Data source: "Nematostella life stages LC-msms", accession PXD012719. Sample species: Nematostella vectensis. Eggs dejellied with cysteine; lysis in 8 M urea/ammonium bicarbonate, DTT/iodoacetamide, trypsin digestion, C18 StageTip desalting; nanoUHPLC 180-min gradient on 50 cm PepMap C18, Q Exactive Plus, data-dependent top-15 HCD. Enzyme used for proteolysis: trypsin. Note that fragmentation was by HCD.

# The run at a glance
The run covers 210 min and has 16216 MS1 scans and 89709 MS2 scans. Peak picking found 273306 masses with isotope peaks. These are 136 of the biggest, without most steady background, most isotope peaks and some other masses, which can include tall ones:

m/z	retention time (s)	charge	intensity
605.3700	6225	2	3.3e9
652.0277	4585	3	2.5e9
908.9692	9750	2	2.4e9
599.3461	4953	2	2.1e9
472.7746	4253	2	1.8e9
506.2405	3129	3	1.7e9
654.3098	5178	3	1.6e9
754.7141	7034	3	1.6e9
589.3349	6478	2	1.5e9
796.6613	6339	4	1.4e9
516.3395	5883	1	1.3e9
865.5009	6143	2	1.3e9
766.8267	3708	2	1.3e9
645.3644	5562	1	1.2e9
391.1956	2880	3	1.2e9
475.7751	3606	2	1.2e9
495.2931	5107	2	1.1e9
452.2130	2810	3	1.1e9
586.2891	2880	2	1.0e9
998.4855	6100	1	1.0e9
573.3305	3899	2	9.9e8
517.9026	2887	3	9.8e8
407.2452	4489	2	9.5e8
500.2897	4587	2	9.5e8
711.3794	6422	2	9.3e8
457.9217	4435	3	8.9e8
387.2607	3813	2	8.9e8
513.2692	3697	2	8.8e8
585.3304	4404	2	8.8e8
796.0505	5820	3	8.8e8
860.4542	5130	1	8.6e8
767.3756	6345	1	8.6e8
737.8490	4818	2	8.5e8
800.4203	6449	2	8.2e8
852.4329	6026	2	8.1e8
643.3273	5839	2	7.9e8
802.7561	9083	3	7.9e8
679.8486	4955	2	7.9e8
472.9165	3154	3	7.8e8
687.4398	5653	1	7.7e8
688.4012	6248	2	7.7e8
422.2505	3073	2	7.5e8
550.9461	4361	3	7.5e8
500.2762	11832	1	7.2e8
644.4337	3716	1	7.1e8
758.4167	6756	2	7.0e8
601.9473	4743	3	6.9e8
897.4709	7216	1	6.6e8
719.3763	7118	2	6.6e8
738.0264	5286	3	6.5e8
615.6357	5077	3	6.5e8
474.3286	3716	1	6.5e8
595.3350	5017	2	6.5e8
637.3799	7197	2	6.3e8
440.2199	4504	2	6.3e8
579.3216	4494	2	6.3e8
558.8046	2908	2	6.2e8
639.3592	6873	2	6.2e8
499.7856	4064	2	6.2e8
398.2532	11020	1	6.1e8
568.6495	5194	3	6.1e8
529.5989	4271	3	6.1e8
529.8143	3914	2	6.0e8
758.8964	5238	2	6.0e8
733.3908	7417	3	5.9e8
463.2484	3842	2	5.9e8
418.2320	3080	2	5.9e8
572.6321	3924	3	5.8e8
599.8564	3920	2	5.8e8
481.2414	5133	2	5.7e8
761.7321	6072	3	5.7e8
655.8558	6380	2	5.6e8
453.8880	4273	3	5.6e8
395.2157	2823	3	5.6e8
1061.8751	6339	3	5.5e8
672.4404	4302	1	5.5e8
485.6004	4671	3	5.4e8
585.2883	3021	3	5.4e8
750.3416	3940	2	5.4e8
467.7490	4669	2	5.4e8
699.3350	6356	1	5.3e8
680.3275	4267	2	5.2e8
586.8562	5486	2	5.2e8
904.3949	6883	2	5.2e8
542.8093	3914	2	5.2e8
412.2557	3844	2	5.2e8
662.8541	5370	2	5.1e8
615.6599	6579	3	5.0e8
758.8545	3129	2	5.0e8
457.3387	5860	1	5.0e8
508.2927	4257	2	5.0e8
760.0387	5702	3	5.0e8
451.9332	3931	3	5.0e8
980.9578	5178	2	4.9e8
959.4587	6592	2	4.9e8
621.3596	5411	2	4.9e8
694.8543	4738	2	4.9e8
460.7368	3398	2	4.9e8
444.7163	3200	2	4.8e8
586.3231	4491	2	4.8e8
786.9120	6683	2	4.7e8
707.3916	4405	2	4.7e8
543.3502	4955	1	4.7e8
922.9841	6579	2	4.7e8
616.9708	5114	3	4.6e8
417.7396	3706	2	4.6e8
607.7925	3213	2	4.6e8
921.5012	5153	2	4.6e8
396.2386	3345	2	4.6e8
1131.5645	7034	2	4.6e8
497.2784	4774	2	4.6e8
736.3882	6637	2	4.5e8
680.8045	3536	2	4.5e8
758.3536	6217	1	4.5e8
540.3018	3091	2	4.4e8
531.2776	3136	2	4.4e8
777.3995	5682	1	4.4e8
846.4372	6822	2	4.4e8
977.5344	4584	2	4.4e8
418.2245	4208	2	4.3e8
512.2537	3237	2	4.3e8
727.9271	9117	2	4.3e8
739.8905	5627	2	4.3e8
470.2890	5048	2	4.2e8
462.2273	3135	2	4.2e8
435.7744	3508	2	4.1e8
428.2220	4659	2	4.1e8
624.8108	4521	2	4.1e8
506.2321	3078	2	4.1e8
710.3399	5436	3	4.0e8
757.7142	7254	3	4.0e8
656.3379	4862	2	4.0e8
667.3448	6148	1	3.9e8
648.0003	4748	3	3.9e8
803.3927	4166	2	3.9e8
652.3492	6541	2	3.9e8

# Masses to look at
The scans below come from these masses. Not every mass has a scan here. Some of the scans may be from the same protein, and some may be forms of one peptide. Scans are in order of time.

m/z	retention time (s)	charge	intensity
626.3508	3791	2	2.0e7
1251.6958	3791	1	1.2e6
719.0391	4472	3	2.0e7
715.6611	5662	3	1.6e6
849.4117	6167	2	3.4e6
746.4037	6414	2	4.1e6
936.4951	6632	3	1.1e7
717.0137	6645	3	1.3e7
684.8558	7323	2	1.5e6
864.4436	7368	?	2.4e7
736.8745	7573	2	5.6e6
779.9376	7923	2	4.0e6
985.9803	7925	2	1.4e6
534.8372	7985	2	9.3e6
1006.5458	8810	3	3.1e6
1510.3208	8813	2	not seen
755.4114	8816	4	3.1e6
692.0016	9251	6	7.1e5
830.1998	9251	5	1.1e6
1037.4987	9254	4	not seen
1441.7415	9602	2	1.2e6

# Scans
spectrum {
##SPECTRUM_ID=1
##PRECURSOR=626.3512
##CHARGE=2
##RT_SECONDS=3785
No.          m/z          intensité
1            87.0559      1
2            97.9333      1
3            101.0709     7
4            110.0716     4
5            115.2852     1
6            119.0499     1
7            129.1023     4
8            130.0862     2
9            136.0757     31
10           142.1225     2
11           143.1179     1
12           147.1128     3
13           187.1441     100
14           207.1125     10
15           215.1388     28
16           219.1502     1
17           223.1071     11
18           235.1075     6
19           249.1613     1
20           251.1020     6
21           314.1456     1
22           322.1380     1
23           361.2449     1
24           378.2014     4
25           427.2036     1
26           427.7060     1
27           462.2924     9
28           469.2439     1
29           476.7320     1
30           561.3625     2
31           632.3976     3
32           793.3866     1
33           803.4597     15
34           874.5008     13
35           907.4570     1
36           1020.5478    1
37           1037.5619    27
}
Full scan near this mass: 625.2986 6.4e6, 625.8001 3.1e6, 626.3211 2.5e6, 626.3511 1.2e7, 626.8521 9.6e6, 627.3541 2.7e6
Proposed peptide: TIYAGNAVTTIK
ID confidence: confident
Source protein: Electron transfer flavoprotein subunit alpha (NEMVEDRAFT_v1g181047, A7RR94)
Labelled peaks: y1+ = 147.1128, y3+ = 361.2449, y4+ = 462.2924, y5+ = 561.3625, y6+ = 632.3976, y8+ = 803.4597, y9+ = 874.5008, y10+ = 1037.5619, b2+ = 215.1388, b3+ = 378.2014, y1-H2O+ = 129.1023, y1-NH3+ = 130.0862, a2+ = 187.1441, int YA-CO = 207.1125, int YA = 235.1075, int AGNA = 314.1456, imm N = 87.0559, imm Y = 136.0757

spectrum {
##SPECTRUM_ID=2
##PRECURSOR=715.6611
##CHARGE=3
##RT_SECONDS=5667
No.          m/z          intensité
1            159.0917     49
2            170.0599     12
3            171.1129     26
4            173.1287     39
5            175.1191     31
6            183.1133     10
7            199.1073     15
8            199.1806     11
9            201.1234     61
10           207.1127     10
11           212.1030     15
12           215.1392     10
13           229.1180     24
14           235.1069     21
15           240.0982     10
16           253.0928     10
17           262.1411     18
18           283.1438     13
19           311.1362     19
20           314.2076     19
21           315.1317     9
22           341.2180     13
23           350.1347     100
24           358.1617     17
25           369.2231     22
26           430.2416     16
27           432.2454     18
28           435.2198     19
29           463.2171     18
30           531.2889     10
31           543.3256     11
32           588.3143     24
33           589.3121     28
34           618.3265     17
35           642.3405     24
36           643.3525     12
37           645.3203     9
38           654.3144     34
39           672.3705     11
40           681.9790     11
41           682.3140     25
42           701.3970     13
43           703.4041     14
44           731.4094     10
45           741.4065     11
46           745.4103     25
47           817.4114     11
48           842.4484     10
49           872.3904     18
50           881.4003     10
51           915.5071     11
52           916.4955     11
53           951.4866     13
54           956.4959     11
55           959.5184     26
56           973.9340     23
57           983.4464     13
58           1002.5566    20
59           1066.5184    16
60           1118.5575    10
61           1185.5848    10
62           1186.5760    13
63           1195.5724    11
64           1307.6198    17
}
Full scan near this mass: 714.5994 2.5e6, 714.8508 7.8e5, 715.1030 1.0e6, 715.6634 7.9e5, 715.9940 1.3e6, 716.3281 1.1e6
Proposed peptide: TPWQEGNHEDGYLWGLDK
ID confidence: fairly confident
Source protein: Kinase (NEMVEDRAFT_v1g88290, A7RP53)
Labelled peaks: y2+ = 262.1411, y4+ = 432.2454, y5+ = 618.3265, y6+ = 731.4094, y8+ = 951.4866, y9+ = 1066.5184, y10+ = 1195.5724, y16++ = 973.9340, y17+++ = 681.9790, b2+ = 199.1073, y15-NH3++ = 872.3904, a2+ = 171.1129, imm W = 159.0917, y17+++ isotope = 682.3140

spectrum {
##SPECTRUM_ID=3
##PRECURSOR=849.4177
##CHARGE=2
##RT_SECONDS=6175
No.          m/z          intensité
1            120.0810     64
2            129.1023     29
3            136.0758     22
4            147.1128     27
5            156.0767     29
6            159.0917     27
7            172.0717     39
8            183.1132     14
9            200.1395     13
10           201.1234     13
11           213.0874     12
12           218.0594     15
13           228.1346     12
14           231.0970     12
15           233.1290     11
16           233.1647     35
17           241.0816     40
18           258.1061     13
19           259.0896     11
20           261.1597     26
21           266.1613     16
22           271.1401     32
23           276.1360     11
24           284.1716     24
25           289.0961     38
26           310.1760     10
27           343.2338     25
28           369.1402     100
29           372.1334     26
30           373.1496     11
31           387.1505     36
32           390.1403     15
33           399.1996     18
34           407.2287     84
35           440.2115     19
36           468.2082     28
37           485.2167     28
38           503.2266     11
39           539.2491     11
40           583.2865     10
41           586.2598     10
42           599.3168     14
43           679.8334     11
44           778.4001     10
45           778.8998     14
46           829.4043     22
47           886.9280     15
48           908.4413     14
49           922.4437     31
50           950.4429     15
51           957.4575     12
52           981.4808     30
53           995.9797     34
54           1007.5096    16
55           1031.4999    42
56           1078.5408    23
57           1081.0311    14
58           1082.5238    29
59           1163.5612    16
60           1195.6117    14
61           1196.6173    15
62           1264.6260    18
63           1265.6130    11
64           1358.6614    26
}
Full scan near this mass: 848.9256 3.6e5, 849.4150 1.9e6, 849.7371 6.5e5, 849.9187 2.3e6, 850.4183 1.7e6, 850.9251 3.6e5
Proposed peptide: GNVYWAVDESSFPVK
ID confidence: fairly confident
Source protein: Peptidase metallopeptidase domain-containing protein (NEMVEDRAFT_v1g32224, A7RJ23)
Labelled peaks: y1+ = 147.1128, y3+ = 343.2338, y8+ = 908.4413, y9+ = 1007.5096, y10+ = 1078.5408, y11+ = 1264.6260, b2+ = 172.0717, b3+ = 271.1401, y1-H2O+ = 129.1023, imm F = 120.0810, imm Y = 136.0758, imm W = 159.0917

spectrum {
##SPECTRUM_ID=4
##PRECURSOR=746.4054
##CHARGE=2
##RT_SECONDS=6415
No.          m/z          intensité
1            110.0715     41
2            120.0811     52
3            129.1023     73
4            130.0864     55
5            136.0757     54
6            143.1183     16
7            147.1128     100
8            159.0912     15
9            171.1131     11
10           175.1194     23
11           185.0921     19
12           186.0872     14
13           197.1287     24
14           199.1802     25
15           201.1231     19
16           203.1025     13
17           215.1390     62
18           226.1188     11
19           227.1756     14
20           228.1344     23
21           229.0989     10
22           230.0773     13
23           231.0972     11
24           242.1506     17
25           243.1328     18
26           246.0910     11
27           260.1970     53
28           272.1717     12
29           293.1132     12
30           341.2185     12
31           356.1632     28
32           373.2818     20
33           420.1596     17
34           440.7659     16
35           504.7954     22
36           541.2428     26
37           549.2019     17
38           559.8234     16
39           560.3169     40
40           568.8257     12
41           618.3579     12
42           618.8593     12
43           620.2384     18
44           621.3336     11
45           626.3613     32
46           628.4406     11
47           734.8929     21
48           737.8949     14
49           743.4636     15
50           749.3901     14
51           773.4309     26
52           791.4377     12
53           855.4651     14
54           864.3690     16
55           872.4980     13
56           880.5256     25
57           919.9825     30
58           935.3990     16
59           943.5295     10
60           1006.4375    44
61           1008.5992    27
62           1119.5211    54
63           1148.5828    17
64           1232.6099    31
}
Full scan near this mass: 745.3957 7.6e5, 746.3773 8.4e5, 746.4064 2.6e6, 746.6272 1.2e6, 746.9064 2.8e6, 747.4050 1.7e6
Proposed peptide: C(pyrocam)IVQGAHDAALLIK
ID confidence: leaning
Source protein: PH domain-containing protein (NEMVEDRAFT_v1g224473, A7TAE6), if the peptide is right
Labelled peaks: y1+ = 147.1128, y2+ = 260.1970, y3+ = 373.2818, y6+ = 628.4406, y7+ = 743.4636, y8+ = 880.5256, y8++ = 440.7659, y10++ = 504.7954, y11++ = 568.8257, y12++ = 618.3579, b3+ = 356.1632, b5+ = 541.2428, b8+ = 864.3690, b9+ = 935.3990, b10+ = 1006.4375, b11+ = 1119.5211, b12+ = 1232.6099, y1-H2O+ = 129.1023, y1-NH3+ = 130.0864, y11-H2O++ = 559.8234, y11-NH3++ = 560.3169, a2+ = 229.0989, precursor-NH3++ = 737.8949, int QG = 186.0872, int LL-CO = 199.1802, int LL = 227.1756, int VQ = 228.1344, int IVQ = 341.2185, imm H = 110.0715, y12++ isotope = 618.8593

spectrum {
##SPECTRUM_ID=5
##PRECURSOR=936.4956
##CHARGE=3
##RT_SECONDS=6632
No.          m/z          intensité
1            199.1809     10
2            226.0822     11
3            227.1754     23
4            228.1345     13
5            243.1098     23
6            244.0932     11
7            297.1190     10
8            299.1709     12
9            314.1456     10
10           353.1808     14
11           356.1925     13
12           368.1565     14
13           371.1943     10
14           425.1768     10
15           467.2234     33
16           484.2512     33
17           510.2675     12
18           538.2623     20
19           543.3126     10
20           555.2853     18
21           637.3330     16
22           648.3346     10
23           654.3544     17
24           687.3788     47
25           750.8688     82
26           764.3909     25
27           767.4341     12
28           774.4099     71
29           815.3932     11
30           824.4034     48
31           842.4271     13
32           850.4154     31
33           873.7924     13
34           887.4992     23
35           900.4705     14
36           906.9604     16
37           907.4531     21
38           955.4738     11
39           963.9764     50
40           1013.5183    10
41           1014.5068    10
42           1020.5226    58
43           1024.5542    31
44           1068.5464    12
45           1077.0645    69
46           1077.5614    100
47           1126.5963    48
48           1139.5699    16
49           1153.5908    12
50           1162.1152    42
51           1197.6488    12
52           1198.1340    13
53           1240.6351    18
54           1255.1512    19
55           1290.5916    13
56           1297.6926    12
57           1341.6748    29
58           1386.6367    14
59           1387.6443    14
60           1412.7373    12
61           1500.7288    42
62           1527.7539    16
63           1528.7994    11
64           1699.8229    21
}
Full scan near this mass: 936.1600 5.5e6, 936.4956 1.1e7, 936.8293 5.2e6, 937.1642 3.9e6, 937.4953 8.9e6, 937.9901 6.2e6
Proposed peptide: unidentified

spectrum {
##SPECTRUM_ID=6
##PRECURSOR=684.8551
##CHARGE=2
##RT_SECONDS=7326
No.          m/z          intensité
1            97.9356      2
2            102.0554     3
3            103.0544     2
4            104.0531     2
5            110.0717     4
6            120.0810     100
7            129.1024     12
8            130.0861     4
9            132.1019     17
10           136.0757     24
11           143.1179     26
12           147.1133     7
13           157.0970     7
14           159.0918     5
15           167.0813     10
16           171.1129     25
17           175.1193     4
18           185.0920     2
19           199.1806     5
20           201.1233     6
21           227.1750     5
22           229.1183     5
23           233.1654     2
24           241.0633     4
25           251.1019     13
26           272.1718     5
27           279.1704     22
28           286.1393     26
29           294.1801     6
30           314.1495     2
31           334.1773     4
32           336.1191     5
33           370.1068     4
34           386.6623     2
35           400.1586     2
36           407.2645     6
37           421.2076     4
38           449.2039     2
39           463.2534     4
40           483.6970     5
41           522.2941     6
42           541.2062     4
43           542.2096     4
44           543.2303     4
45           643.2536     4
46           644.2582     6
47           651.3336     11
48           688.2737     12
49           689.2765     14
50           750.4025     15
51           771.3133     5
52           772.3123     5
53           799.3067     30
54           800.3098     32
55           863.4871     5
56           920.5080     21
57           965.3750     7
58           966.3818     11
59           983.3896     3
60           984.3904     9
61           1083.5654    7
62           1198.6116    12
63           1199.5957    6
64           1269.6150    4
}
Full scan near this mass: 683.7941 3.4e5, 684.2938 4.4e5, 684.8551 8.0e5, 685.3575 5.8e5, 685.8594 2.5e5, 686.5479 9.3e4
Proposed peptide: VADYGLVEDLFK
ID confidence: confident
Source protein: Electron transfer flavoprotein subunit alpha (NEMVEDRAFT_v1g181047, A7RR94)
Labelled peaks: y1+ = 147.1133, y2+ = 294.1801, y3+ = 407.2645, y4+ = 522.2941, y5+ = 651.3336, y6+ = 750.4025, y7+ = 863.4871, y8+ = 920.5080, y9+ = 1083.5654, y10+ = 1198.6116, b2+ = 171.1129, b3+ = 286.1393, b4+ = 449.2039, y1-H2O+ = 129.1024, y1-NH3+ = 130.0861, a2+ = 143.1179, a4+ = 421.2076, int VE-CO = 201.1233, int VE = 229.1183, int YGL = 334.1773, int DYG = 336.1191, imm E = 102.0554, imm F = 120.0810, imm Y = 136.0757

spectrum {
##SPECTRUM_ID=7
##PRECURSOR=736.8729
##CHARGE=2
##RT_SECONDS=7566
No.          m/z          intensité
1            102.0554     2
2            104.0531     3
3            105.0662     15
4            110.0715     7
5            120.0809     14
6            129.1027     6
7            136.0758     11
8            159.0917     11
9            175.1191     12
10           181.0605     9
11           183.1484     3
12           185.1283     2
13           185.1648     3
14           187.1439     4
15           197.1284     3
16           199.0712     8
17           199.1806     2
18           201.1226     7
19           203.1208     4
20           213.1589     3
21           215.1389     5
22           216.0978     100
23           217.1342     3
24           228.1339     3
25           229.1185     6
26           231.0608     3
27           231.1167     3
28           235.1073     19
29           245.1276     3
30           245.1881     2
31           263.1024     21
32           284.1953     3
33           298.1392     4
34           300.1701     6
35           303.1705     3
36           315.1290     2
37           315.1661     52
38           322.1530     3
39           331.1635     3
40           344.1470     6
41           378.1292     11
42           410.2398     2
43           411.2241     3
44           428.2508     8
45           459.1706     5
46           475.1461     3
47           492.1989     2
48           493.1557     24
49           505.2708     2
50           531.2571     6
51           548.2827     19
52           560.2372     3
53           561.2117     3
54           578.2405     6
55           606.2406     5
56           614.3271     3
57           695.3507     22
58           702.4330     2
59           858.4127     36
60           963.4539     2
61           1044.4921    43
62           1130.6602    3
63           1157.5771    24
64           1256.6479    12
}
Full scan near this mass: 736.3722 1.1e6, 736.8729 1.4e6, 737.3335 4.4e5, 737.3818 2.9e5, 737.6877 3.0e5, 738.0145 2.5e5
Proposed peptide: SQVLWYFPFER via the M+1 peak
ID confidence: confident
Source protein: PH domain-containing protein (NEMVEDRAFT_v1g224473, A7TAE6)
Labelled peaks: y1+ = 175.1191, y4+ = 548.2827, y5+ = 695.3507, y6+ = 858.4127, y7+ = 1044.4921, y8+ = 1157.5771, y9+ = 1256.6479, b2+ = 216.0978, b3+ = 315.1661, b4+ = 428.2508, b5+ = 614.3271, y4-NH3+ = 531.2571, b2-NH3+ = 199.0712, b3-NH3+ = 298.1392, b4-H2O+ = 410.2398, b4-NH3+ = 411.2241, int VL-CO = 185.1648, int VL = 213.1589, int FP-CO = 217.1342, int QV = 228.1339, int FP = 245.1276, int LW = 300.1701, imm E = 102.0554, imm F = 120.0809, imm Y = 136.0758, imm W = 159.0917

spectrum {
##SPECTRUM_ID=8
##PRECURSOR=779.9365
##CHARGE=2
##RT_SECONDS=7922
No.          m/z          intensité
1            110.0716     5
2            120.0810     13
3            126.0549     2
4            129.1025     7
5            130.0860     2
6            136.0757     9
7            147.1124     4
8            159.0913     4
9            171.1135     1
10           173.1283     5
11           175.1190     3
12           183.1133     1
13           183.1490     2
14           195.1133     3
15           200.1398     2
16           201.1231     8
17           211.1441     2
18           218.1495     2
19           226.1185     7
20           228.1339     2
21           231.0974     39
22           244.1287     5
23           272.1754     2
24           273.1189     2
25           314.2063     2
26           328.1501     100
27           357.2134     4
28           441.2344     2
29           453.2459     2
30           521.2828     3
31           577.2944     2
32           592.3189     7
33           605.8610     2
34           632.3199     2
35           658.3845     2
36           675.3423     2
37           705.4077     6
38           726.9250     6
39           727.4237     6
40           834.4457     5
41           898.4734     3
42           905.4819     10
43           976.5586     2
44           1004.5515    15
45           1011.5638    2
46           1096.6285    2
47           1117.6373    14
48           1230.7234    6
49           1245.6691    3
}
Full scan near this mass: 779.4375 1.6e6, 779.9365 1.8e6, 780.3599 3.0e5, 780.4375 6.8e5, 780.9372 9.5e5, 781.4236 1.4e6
Proposed peptide: SLLSFLDMVHIGVK
ID confidence: leaning
Source protein: Peptidase M14 domain-containing protein (NEMVEDRAFT_v1g103135, A7S3G8), if the peptide is right
Labelled peaks: y1+ = 147.1124, y8+ = 898.4734, y9+ = 1011.5638, y11+ = 1245.6691, b2+ = 201.1231, b3+ = 314.2063, y1-H2O+ = 129.1025, y1-NH3+ = 130.0860, y8-NH3++ = 441.2344, b2-H2O+ = 183.1133, a2+ = 173.1283, imm H = 110.0716, imm F = 120.0810

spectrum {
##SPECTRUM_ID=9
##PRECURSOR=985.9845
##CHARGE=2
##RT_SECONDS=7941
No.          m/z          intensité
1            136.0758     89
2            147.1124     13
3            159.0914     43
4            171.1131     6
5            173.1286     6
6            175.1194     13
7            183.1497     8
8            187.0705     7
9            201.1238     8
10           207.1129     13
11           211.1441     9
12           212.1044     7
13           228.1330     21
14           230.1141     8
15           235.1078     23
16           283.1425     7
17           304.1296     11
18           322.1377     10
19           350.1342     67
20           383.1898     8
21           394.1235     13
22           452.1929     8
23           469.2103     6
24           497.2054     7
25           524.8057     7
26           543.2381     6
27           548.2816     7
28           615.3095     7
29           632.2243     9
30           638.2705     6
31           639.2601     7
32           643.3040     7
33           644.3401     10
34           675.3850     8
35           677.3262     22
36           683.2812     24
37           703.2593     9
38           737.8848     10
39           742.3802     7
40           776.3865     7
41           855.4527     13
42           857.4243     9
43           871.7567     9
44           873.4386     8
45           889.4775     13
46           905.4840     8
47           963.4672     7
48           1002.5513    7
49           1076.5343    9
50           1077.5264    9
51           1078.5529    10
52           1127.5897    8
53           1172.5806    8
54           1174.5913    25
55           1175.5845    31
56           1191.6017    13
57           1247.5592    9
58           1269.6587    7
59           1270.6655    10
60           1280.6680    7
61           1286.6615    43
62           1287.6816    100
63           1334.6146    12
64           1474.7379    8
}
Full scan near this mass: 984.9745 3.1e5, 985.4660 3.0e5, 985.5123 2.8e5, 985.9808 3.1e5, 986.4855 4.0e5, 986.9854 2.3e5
Proposed peptide: GEYFWPIGDTGAWTGALK via the M+2 peak
ID confidence: leaning
Source protein: Peptidase metallopeptidase domain-containing protein (NEMVEDRAFT_v1g32224, A7RJ23), if the peptide is right
Labelled peaks: y1+ = 147.1124, y6+ = 675.3850, y11+ = 1076.5343, y13+ = 1286.6615, b2+ = 187.0705, b3+ = 350.1342, b4+ = 497.2054, b5+ = 683.2812, y12-NH3+ = 1172.5806, a3+ = 322.1377, a4+ = 469.2103, int TGA-H2O = 212.1044, int TGA = 230.1141, int PIGD = 383.1898, imm Y = 136.0758, imm W = 159.0914

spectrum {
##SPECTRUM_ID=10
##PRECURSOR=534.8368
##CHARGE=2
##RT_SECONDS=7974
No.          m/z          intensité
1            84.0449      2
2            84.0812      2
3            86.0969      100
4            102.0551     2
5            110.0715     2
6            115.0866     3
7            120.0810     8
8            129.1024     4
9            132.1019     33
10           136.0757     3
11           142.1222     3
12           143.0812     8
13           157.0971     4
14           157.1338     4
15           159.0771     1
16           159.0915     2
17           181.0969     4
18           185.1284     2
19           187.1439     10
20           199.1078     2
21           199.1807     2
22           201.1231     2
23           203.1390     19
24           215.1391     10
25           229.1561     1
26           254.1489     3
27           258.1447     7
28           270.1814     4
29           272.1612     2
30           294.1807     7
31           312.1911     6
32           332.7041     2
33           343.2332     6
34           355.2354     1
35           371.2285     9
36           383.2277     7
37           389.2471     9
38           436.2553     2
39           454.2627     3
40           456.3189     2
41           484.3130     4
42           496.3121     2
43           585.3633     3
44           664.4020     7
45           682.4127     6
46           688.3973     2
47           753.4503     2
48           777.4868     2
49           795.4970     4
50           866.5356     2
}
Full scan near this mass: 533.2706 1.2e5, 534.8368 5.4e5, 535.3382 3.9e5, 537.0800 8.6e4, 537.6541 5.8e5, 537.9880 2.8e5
Proposed peptide: unassigned

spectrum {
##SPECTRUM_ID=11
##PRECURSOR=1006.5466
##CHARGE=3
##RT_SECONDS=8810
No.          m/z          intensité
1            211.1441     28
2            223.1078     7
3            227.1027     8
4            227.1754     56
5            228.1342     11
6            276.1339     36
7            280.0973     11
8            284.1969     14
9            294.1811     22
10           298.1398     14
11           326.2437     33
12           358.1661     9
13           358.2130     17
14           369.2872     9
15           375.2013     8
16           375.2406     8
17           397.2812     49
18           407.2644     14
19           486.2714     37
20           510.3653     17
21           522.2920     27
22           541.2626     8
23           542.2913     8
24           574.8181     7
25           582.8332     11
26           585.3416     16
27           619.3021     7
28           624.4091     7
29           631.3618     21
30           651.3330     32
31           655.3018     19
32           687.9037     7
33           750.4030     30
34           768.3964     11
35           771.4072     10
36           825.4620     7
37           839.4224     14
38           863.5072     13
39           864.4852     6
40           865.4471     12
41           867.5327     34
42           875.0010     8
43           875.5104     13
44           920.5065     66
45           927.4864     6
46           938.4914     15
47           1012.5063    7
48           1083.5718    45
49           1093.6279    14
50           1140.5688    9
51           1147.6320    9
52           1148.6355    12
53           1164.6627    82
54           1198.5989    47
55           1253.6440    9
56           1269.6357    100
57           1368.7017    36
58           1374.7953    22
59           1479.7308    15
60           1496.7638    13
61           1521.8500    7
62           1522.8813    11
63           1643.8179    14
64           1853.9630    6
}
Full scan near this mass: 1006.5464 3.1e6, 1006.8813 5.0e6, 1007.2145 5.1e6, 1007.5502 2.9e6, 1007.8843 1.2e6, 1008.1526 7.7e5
Relative to scan 6, the neutral mass is about 1648.92 Da heavier. Recurring here: that scan's y2+, y3+, y4+, y5+, y6+, y8+, y9+ and y10+.
Proposed peptide: IIVAINKDPEAPIFQVADYGLVEDLFK
ID confidence: confident
Source protein: Electron transfer flavoprotein subunit alpha (NEMVEDRAFT_v1g181047, A7RR94)
Labelled peaks: y2+ = 294.1811, y3+ = 407.2644, y4+ = 522.2920, y5+ = 651.3330, y6+ = 750.4030, y8+ = 920.5065, y9+ = 1083.5718, y9++ = 542.2913, y10+ = 1198.5989, y11+ = 1269.6357, y12+ = 1368.7017, y13+ = 1496.7638, y14+ = 1643.8179, y16+ = 1853.9630, y16++ = 927.4864, b2+ = 227.1754, b3+ = 326.2437, b4+ = 397.2812, b5+ = 510.3653, b6+ = 624.4091, b8+ = 867.5327, b10+ = 1093.6279, b11+ = 1164.6627, b11++ = 582.8332, b12++ = 631.3618, b13+ = 1374.7953, b13++ = 687.9037, b15++ = 825.4620, b16++ = 875.0010, y13-NH3+ = 1479.7308, b11-NH3+ = 1147.6320, a4+ = 369.2872, int PI = 211.1441, int PE = 227.1027, int IN = 228.1342, int FQ = 276.1339, int IVA = 284.1969, int PEA = 298.1398, int PIF = 358.2130, int FQV = 375.2013, int PIFQ = 486.2714, int PIFQV = 585.3416, b16++ isotope = 875.5104, b11-NH3+ isotope = 1148.6355

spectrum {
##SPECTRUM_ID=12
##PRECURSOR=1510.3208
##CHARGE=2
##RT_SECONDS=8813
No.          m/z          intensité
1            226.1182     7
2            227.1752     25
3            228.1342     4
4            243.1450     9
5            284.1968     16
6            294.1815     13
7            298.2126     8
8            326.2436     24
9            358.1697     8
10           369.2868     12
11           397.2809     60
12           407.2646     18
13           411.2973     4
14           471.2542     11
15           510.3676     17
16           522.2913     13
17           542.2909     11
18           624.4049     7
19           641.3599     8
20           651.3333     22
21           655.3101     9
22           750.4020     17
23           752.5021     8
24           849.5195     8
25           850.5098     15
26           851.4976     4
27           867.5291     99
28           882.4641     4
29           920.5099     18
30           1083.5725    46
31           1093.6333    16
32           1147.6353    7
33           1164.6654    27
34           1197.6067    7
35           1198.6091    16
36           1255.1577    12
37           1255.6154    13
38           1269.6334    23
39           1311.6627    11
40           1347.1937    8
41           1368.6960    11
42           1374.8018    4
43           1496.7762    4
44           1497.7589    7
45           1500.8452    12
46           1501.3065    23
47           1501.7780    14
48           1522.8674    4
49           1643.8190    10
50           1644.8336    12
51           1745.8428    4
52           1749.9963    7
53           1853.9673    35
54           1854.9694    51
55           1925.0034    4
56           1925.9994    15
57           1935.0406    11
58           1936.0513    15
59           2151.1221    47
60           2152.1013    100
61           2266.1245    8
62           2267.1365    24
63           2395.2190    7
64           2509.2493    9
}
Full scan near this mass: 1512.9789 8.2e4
Proposed peptide: IIVAINKDPEAPIFQ(deam)VADYGLVEDLFK via the M+1 peak
ID confidence: fairly confident
Source protein: Electron transfer flavoprotein subunit alpha (NEMVEDRAFT_v1g181047, A7RR94)
Labelled peaks: y2+ = 294.1815, y3+ = 407.2646, y4+ = 522.2913, y5+ = 651.3333, y6+ = 750.4020, y8+ = 920.5099, y9+ = 1083.5725, y10+ = 1198.6091, y11+ = 1269.6334, y12+ = 1368.6960, y13+ = 1497.7589, y14+ = 1644.8336, y16+ = 1854.9694, y17+ = 1925.9994, y19+ = 2152.1013, y20+ = 2267.1365, y21+ = 2395.2190, y22+ = 2509.2493, y23++ = 1311.6627, y24++ = 1347.1937, b2+ = 227.1752, b3+ = 326.2436, b4+ = 397.2809, b5+ = 510.3676, b6+ = 624.4049, b7+ = 752.5021, b8+ = 867.5291, b10+ = 1093.6333, b11+ = 1164.6654, b13+ = 1374.8018, b16+ = 1749.9963, b18+ = 1936.0513, b8-H2O+ = 849.5195, b8-NH3+ = 850.5098, b11-NH3+ = 1147.6353, a4+ = 369.2868, precursor-NH3++ = 1501.3065, int IN = 228.1342, int NK = 243.1450, int IVA = 284.1968, int NKD = 358.1697, int INKD = 471.2542

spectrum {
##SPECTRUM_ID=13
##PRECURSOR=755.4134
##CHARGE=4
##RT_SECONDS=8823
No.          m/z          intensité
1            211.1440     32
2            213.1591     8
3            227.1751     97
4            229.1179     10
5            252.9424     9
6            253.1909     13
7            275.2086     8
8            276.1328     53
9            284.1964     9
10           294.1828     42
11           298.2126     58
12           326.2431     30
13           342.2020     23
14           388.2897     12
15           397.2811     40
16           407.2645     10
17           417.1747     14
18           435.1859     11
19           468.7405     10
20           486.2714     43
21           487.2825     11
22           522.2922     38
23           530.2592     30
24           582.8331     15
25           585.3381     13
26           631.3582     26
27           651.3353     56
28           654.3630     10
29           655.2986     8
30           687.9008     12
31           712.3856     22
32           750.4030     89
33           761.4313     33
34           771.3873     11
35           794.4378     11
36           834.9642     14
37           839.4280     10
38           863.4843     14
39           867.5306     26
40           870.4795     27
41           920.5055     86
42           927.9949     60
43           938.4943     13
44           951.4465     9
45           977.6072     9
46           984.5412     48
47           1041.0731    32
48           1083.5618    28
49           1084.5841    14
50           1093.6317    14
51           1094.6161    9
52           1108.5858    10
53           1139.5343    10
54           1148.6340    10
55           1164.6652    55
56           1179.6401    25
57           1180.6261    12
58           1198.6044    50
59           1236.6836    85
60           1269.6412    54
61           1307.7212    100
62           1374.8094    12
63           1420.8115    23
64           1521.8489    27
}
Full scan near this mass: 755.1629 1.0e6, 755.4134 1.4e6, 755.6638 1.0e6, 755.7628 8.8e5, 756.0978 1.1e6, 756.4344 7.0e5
Proposed peptide: IIVAINKDPEAPIFQVADYGLVEDLFK via the M+1 peak
ID confidence: confident
Source protein: Electron transfer flavoprotein subunit alpha (NEMVEDRAFT_v1g181047, A7RR94)
Labelled peaks: y2+ = 294.1828, y3+ = 407.2645, y4+ = 522.2922, y5+ = 651.3353, y6+ = 750.4030, y7+ = 863.4843, y8+ = 920.5055, y9+ = 1083.5618, y10+ = 1198.6044, y11+ = 1269.6412, b2+ = 227.1751, b3+ = 326.2431, b4+ = 397.2811, b8+ = 867.5306, b10+ = 1093.6317, b11+ = 1164.6652, b11++ = 582.8331, b12++ = 631.3582, b13+ = 1374.8094, b13++ = 687.9008, b14+ = 1521.8489, b14++ = 761.4313, int PI = 211.1440, int IV = 213.1591, int VE = 229.1179, int FQ = 276.1328, int IVA = 284.1964, int LVE = 342.2020, int PIFQ = 486.2714, int PIFQV = 585.3381

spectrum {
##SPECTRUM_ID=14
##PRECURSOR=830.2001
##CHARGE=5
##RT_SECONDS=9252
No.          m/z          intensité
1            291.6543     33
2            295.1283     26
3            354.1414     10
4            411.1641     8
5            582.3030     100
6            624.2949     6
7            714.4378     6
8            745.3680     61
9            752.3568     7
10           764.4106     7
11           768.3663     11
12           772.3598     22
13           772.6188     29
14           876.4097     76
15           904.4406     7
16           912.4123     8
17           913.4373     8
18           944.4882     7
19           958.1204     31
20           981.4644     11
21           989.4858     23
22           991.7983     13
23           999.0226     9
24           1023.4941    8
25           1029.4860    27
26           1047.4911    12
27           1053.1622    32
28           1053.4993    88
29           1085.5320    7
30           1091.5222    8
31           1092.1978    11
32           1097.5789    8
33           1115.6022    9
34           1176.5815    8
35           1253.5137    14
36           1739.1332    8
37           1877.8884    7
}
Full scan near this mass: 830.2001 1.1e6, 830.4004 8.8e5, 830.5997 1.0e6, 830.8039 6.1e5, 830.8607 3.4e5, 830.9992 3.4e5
Proposed peptide: TDHGIDLFWVAVHEFGHSLGLDHSSNVDAIMYPFYR via the M+1 peak
ID confidence: fairly confident
Source protein: Peptidase metallopeptidase domain-containing protein (NEMVEDRAFT_v1g32224, A7RJ23)
Labelled peaks: y4+ = 582.3030, y4++ = 291.6543, y5+ = 745.3680, y6+ = 876.4097, y7+ = 989.4858, b3+ = 354.1414, b4+ = 411.1641, b7+ = 752.3568, b17++ = 981.4644, b26+++ = 958.1204, b28+++ = 1029.4860, b29+++ = 1053.1622, b29+++ isotope = 1053.4993

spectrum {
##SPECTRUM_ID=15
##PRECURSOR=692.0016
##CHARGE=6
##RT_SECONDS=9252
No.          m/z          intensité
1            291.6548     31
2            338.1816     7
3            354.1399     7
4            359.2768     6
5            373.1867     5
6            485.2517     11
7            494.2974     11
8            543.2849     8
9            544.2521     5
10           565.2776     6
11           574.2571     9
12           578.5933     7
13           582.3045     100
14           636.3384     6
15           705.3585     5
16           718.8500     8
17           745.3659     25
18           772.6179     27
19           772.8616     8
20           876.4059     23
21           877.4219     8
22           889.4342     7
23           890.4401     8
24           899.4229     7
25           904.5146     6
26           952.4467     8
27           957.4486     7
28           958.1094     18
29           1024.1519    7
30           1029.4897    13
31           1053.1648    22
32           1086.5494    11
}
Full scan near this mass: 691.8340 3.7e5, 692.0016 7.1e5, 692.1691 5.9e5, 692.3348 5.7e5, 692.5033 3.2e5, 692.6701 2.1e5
Proposed peptide: TDHGIDLFWVAVHEFGHSLGLDHSSNVDAIMYPFYR via the M+1 peak
ID confidence: fairly confident
Source protein: Peptidase metallopeptidase domain-containing protein (NEMVEDRAFT_v1g32224, A7RJ23)
Labelled peaks: y2+ = 338.1816, y3+ = 485.2517, y4+ = 582.3045, y4++ = 291.6548, y5+ = 745.3659, y5++ = 373.1867, y6+ = 876.4059, b3+ = 354.1399, b8+ = 899.4229, b26+++ = 958.1094, b28+++ = 1029.4897, b29+++ = 1053.1648, y4-NH3+ = 565.2776, y13-H2O++ = 772.8616

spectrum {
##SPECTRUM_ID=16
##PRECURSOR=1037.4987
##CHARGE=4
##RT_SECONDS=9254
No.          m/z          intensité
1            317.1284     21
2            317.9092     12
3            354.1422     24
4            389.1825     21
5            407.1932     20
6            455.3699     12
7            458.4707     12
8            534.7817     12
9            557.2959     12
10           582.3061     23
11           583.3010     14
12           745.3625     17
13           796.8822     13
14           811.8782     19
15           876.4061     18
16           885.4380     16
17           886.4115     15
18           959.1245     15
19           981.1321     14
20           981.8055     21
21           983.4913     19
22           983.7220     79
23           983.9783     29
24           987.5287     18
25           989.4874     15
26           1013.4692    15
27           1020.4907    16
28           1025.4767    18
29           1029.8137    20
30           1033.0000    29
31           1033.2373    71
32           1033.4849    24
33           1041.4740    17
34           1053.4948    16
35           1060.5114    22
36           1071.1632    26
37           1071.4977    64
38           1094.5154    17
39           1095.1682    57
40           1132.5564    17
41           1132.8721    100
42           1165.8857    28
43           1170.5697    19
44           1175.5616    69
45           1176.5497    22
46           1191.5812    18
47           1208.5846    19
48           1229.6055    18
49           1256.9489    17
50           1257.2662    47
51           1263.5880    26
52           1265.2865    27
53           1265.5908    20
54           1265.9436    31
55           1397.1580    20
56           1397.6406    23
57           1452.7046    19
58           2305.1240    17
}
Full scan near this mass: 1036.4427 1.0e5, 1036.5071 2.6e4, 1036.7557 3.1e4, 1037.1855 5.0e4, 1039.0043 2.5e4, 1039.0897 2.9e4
Proposed peptide: TDHGIDLFWVAVHEFGHSLGLDHSSNVDAIMYPFYR via the M+1 peak
ID confidence: tentative
Source protein: Peptidase metallopeptidase domain-containing protein (NEMVEDRAFT_v1g32224, A7RJ23), if the peptide is right
Labelled peaks: y4+ = 582.3061, y5+ = 745.3625, y6+ = 876.4061, y7+ = 989.4874, y8+ = 1060.5114, y9+ = 1175.5616, y22++ = 1263.5880, b3+ = 354.1422, y17-H2O++ = 983.9783, precursor-NH3++++ = 1033.0000

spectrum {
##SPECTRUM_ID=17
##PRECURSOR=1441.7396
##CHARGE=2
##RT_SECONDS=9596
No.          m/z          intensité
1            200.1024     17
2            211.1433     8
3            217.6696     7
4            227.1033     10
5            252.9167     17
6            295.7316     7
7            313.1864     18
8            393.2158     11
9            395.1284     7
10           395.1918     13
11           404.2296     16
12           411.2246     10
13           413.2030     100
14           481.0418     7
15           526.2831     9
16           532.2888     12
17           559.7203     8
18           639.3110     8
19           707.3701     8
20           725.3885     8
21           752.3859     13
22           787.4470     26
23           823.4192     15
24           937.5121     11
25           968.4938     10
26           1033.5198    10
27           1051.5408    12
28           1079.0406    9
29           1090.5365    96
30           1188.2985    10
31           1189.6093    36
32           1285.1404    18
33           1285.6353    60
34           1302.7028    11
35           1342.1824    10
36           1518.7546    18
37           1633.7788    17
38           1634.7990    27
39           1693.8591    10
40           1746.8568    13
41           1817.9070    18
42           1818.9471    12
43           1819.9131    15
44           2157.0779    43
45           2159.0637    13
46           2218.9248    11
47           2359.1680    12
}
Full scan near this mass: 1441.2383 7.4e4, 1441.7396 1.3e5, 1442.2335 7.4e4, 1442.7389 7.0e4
Proposed peptide: QALPLSDPELALDSELVGMDAALQWAK via the M+1 peak
ID confidence: confident
Source protein: Peptidase metallopeptidase domain-containing protein (NEMVEDRAFT_v1g32224, A7RJ23)
Labelled peaks: y3+ = 404.2296, y4+ = 532.2888, y7+ = 787.4470, y9+ = 1033.5198, y10+ = 1090.5365, y11+ = 1189.6093, y12+ = 1302.7028, y14+ = 1518.7546, y15+ = 1633.7788, y16+ = 1746.8568, y17+ = 1817.9070, y20+ = 2157.0779, y20++ = 1079.0406, y22+ = 2359.1680, y24++ = 1285.1404, b2+ = 200.1024, b3+ = 313.1864, b7+ = 725.3885, y12-NH3+ = 1285.6353, b4-NH3+ = 393.2158, b7-H2O+ = 707.3701, int LP = 211.1433, int PE = 227.1033, int PELA = 411.2246, int PLSD = 413.2030

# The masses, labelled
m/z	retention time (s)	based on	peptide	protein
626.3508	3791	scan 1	TIYAGNAVTTIK	Electron transfer flavoprotein subunit alpha (A7RR94)
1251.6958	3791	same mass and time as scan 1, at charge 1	TIYAGNAVTTIK	Electron transfer flavoprotein subunit alpha (A7RR94)
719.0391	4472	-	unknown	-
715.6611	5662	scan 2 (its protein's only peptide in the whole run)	TPWQEGNHEDGYLWGLDK	Kinase (A7RP53) (rests on one peptide)
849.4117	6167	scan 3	GNVYWAVDESSFPVK	Peptidase metallopeptidase domain-containing protein (A7RJ23)
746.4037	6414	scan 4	C(pyrocam)IVQGAHDAALLIK (uncertain)	PH domain-containing protein (A7TAE6), if the peptide is right
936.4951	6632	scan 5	unknown	-
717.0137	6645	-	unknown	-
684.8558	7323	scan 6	VADYGLVEDLFK	Electron transfer flavoprotein subunit alpha (A7RR94)
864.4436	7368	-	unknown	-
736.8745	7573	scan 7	SQVLWYFPFER via the M+1 peak	PH domain-containing protein (A7TAE6)
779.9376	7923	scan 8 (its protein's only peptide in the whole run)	SLLSFLDMVHIGVK (uncertain)	Peptidase M14 domain-containing protein (A7S3G8), if the peptide is right (rests on one peptide)
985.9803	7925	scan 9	GEYFWPIGDTGAWTGALK via the M+2 peak (uncertain)	Peptidase metallopeptidase domain-containing protein (A7RJ23), if the peptide is right
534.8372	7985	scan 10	unknown	-
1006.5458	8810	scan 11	IIVAINKDPEAPIFQVADYGLVEDLFK	Electron transfer flavoprotein subunit alpha (A7RR94)
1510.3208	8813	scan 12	IIVAINKDPEAPIFQ(deam)VADYGLVEDLFK via the M+1 peak	Electron transfer flavoprotein subunit alpha (A7RR94)
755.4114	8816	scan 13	IIVAINKDPEAPIFQVADYGLVEDLFK via the M+1 peak	Electron transfer flavoprotein subunit alpha (A7RR94)
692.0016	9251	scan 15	TDHGIDLFWVAVHEFGHSLGLDHSSNVDAIMYPFYR via the M+1 peak	Peptidase metallopeptidase domain-containing protein (A7RJ23)
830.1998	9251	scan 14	TDHGIDLFWVAVHEFGHSLGLDHSSNVDAIMYPFYR via the M+1 peak	Peptidase metallopeptidase domain-containing protein (A7RJ23)
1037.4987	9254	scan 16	TDHGIDLFWVAVHEFGHSLGLDHSSNVDAIMYPFYR via the M+1 peak (uncertain)	Peptidase metallopeptidase domain-containing protein (A7RJ23), if the peptide is right
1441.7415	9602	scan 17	QALPLSDPELALDSELVGMDAALQWAK via the M+1 peak	Peptidase metallopeptidase domain-containing protein (A7RJ23)

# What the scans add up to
- Scans 1, 6, 11, 12 and 13: 3 peptides of Electron transfer flavoprotein subunit alpha (NEMVEDRAFT_v1g181047, A7RR94). These scans cover residues 154-165 and 303-329 of its 338 residues.
- Scans 3, 14, 15 and 17: 3 peptides of Peptidase metallopeptidase domain-containing protein (NEMVEDRAFT_v1g32224, A7RJ23). These scans cover residues 212-247, 385-411 and 469-483 of its 511 residues. Scans 9 and 16 may belong here too.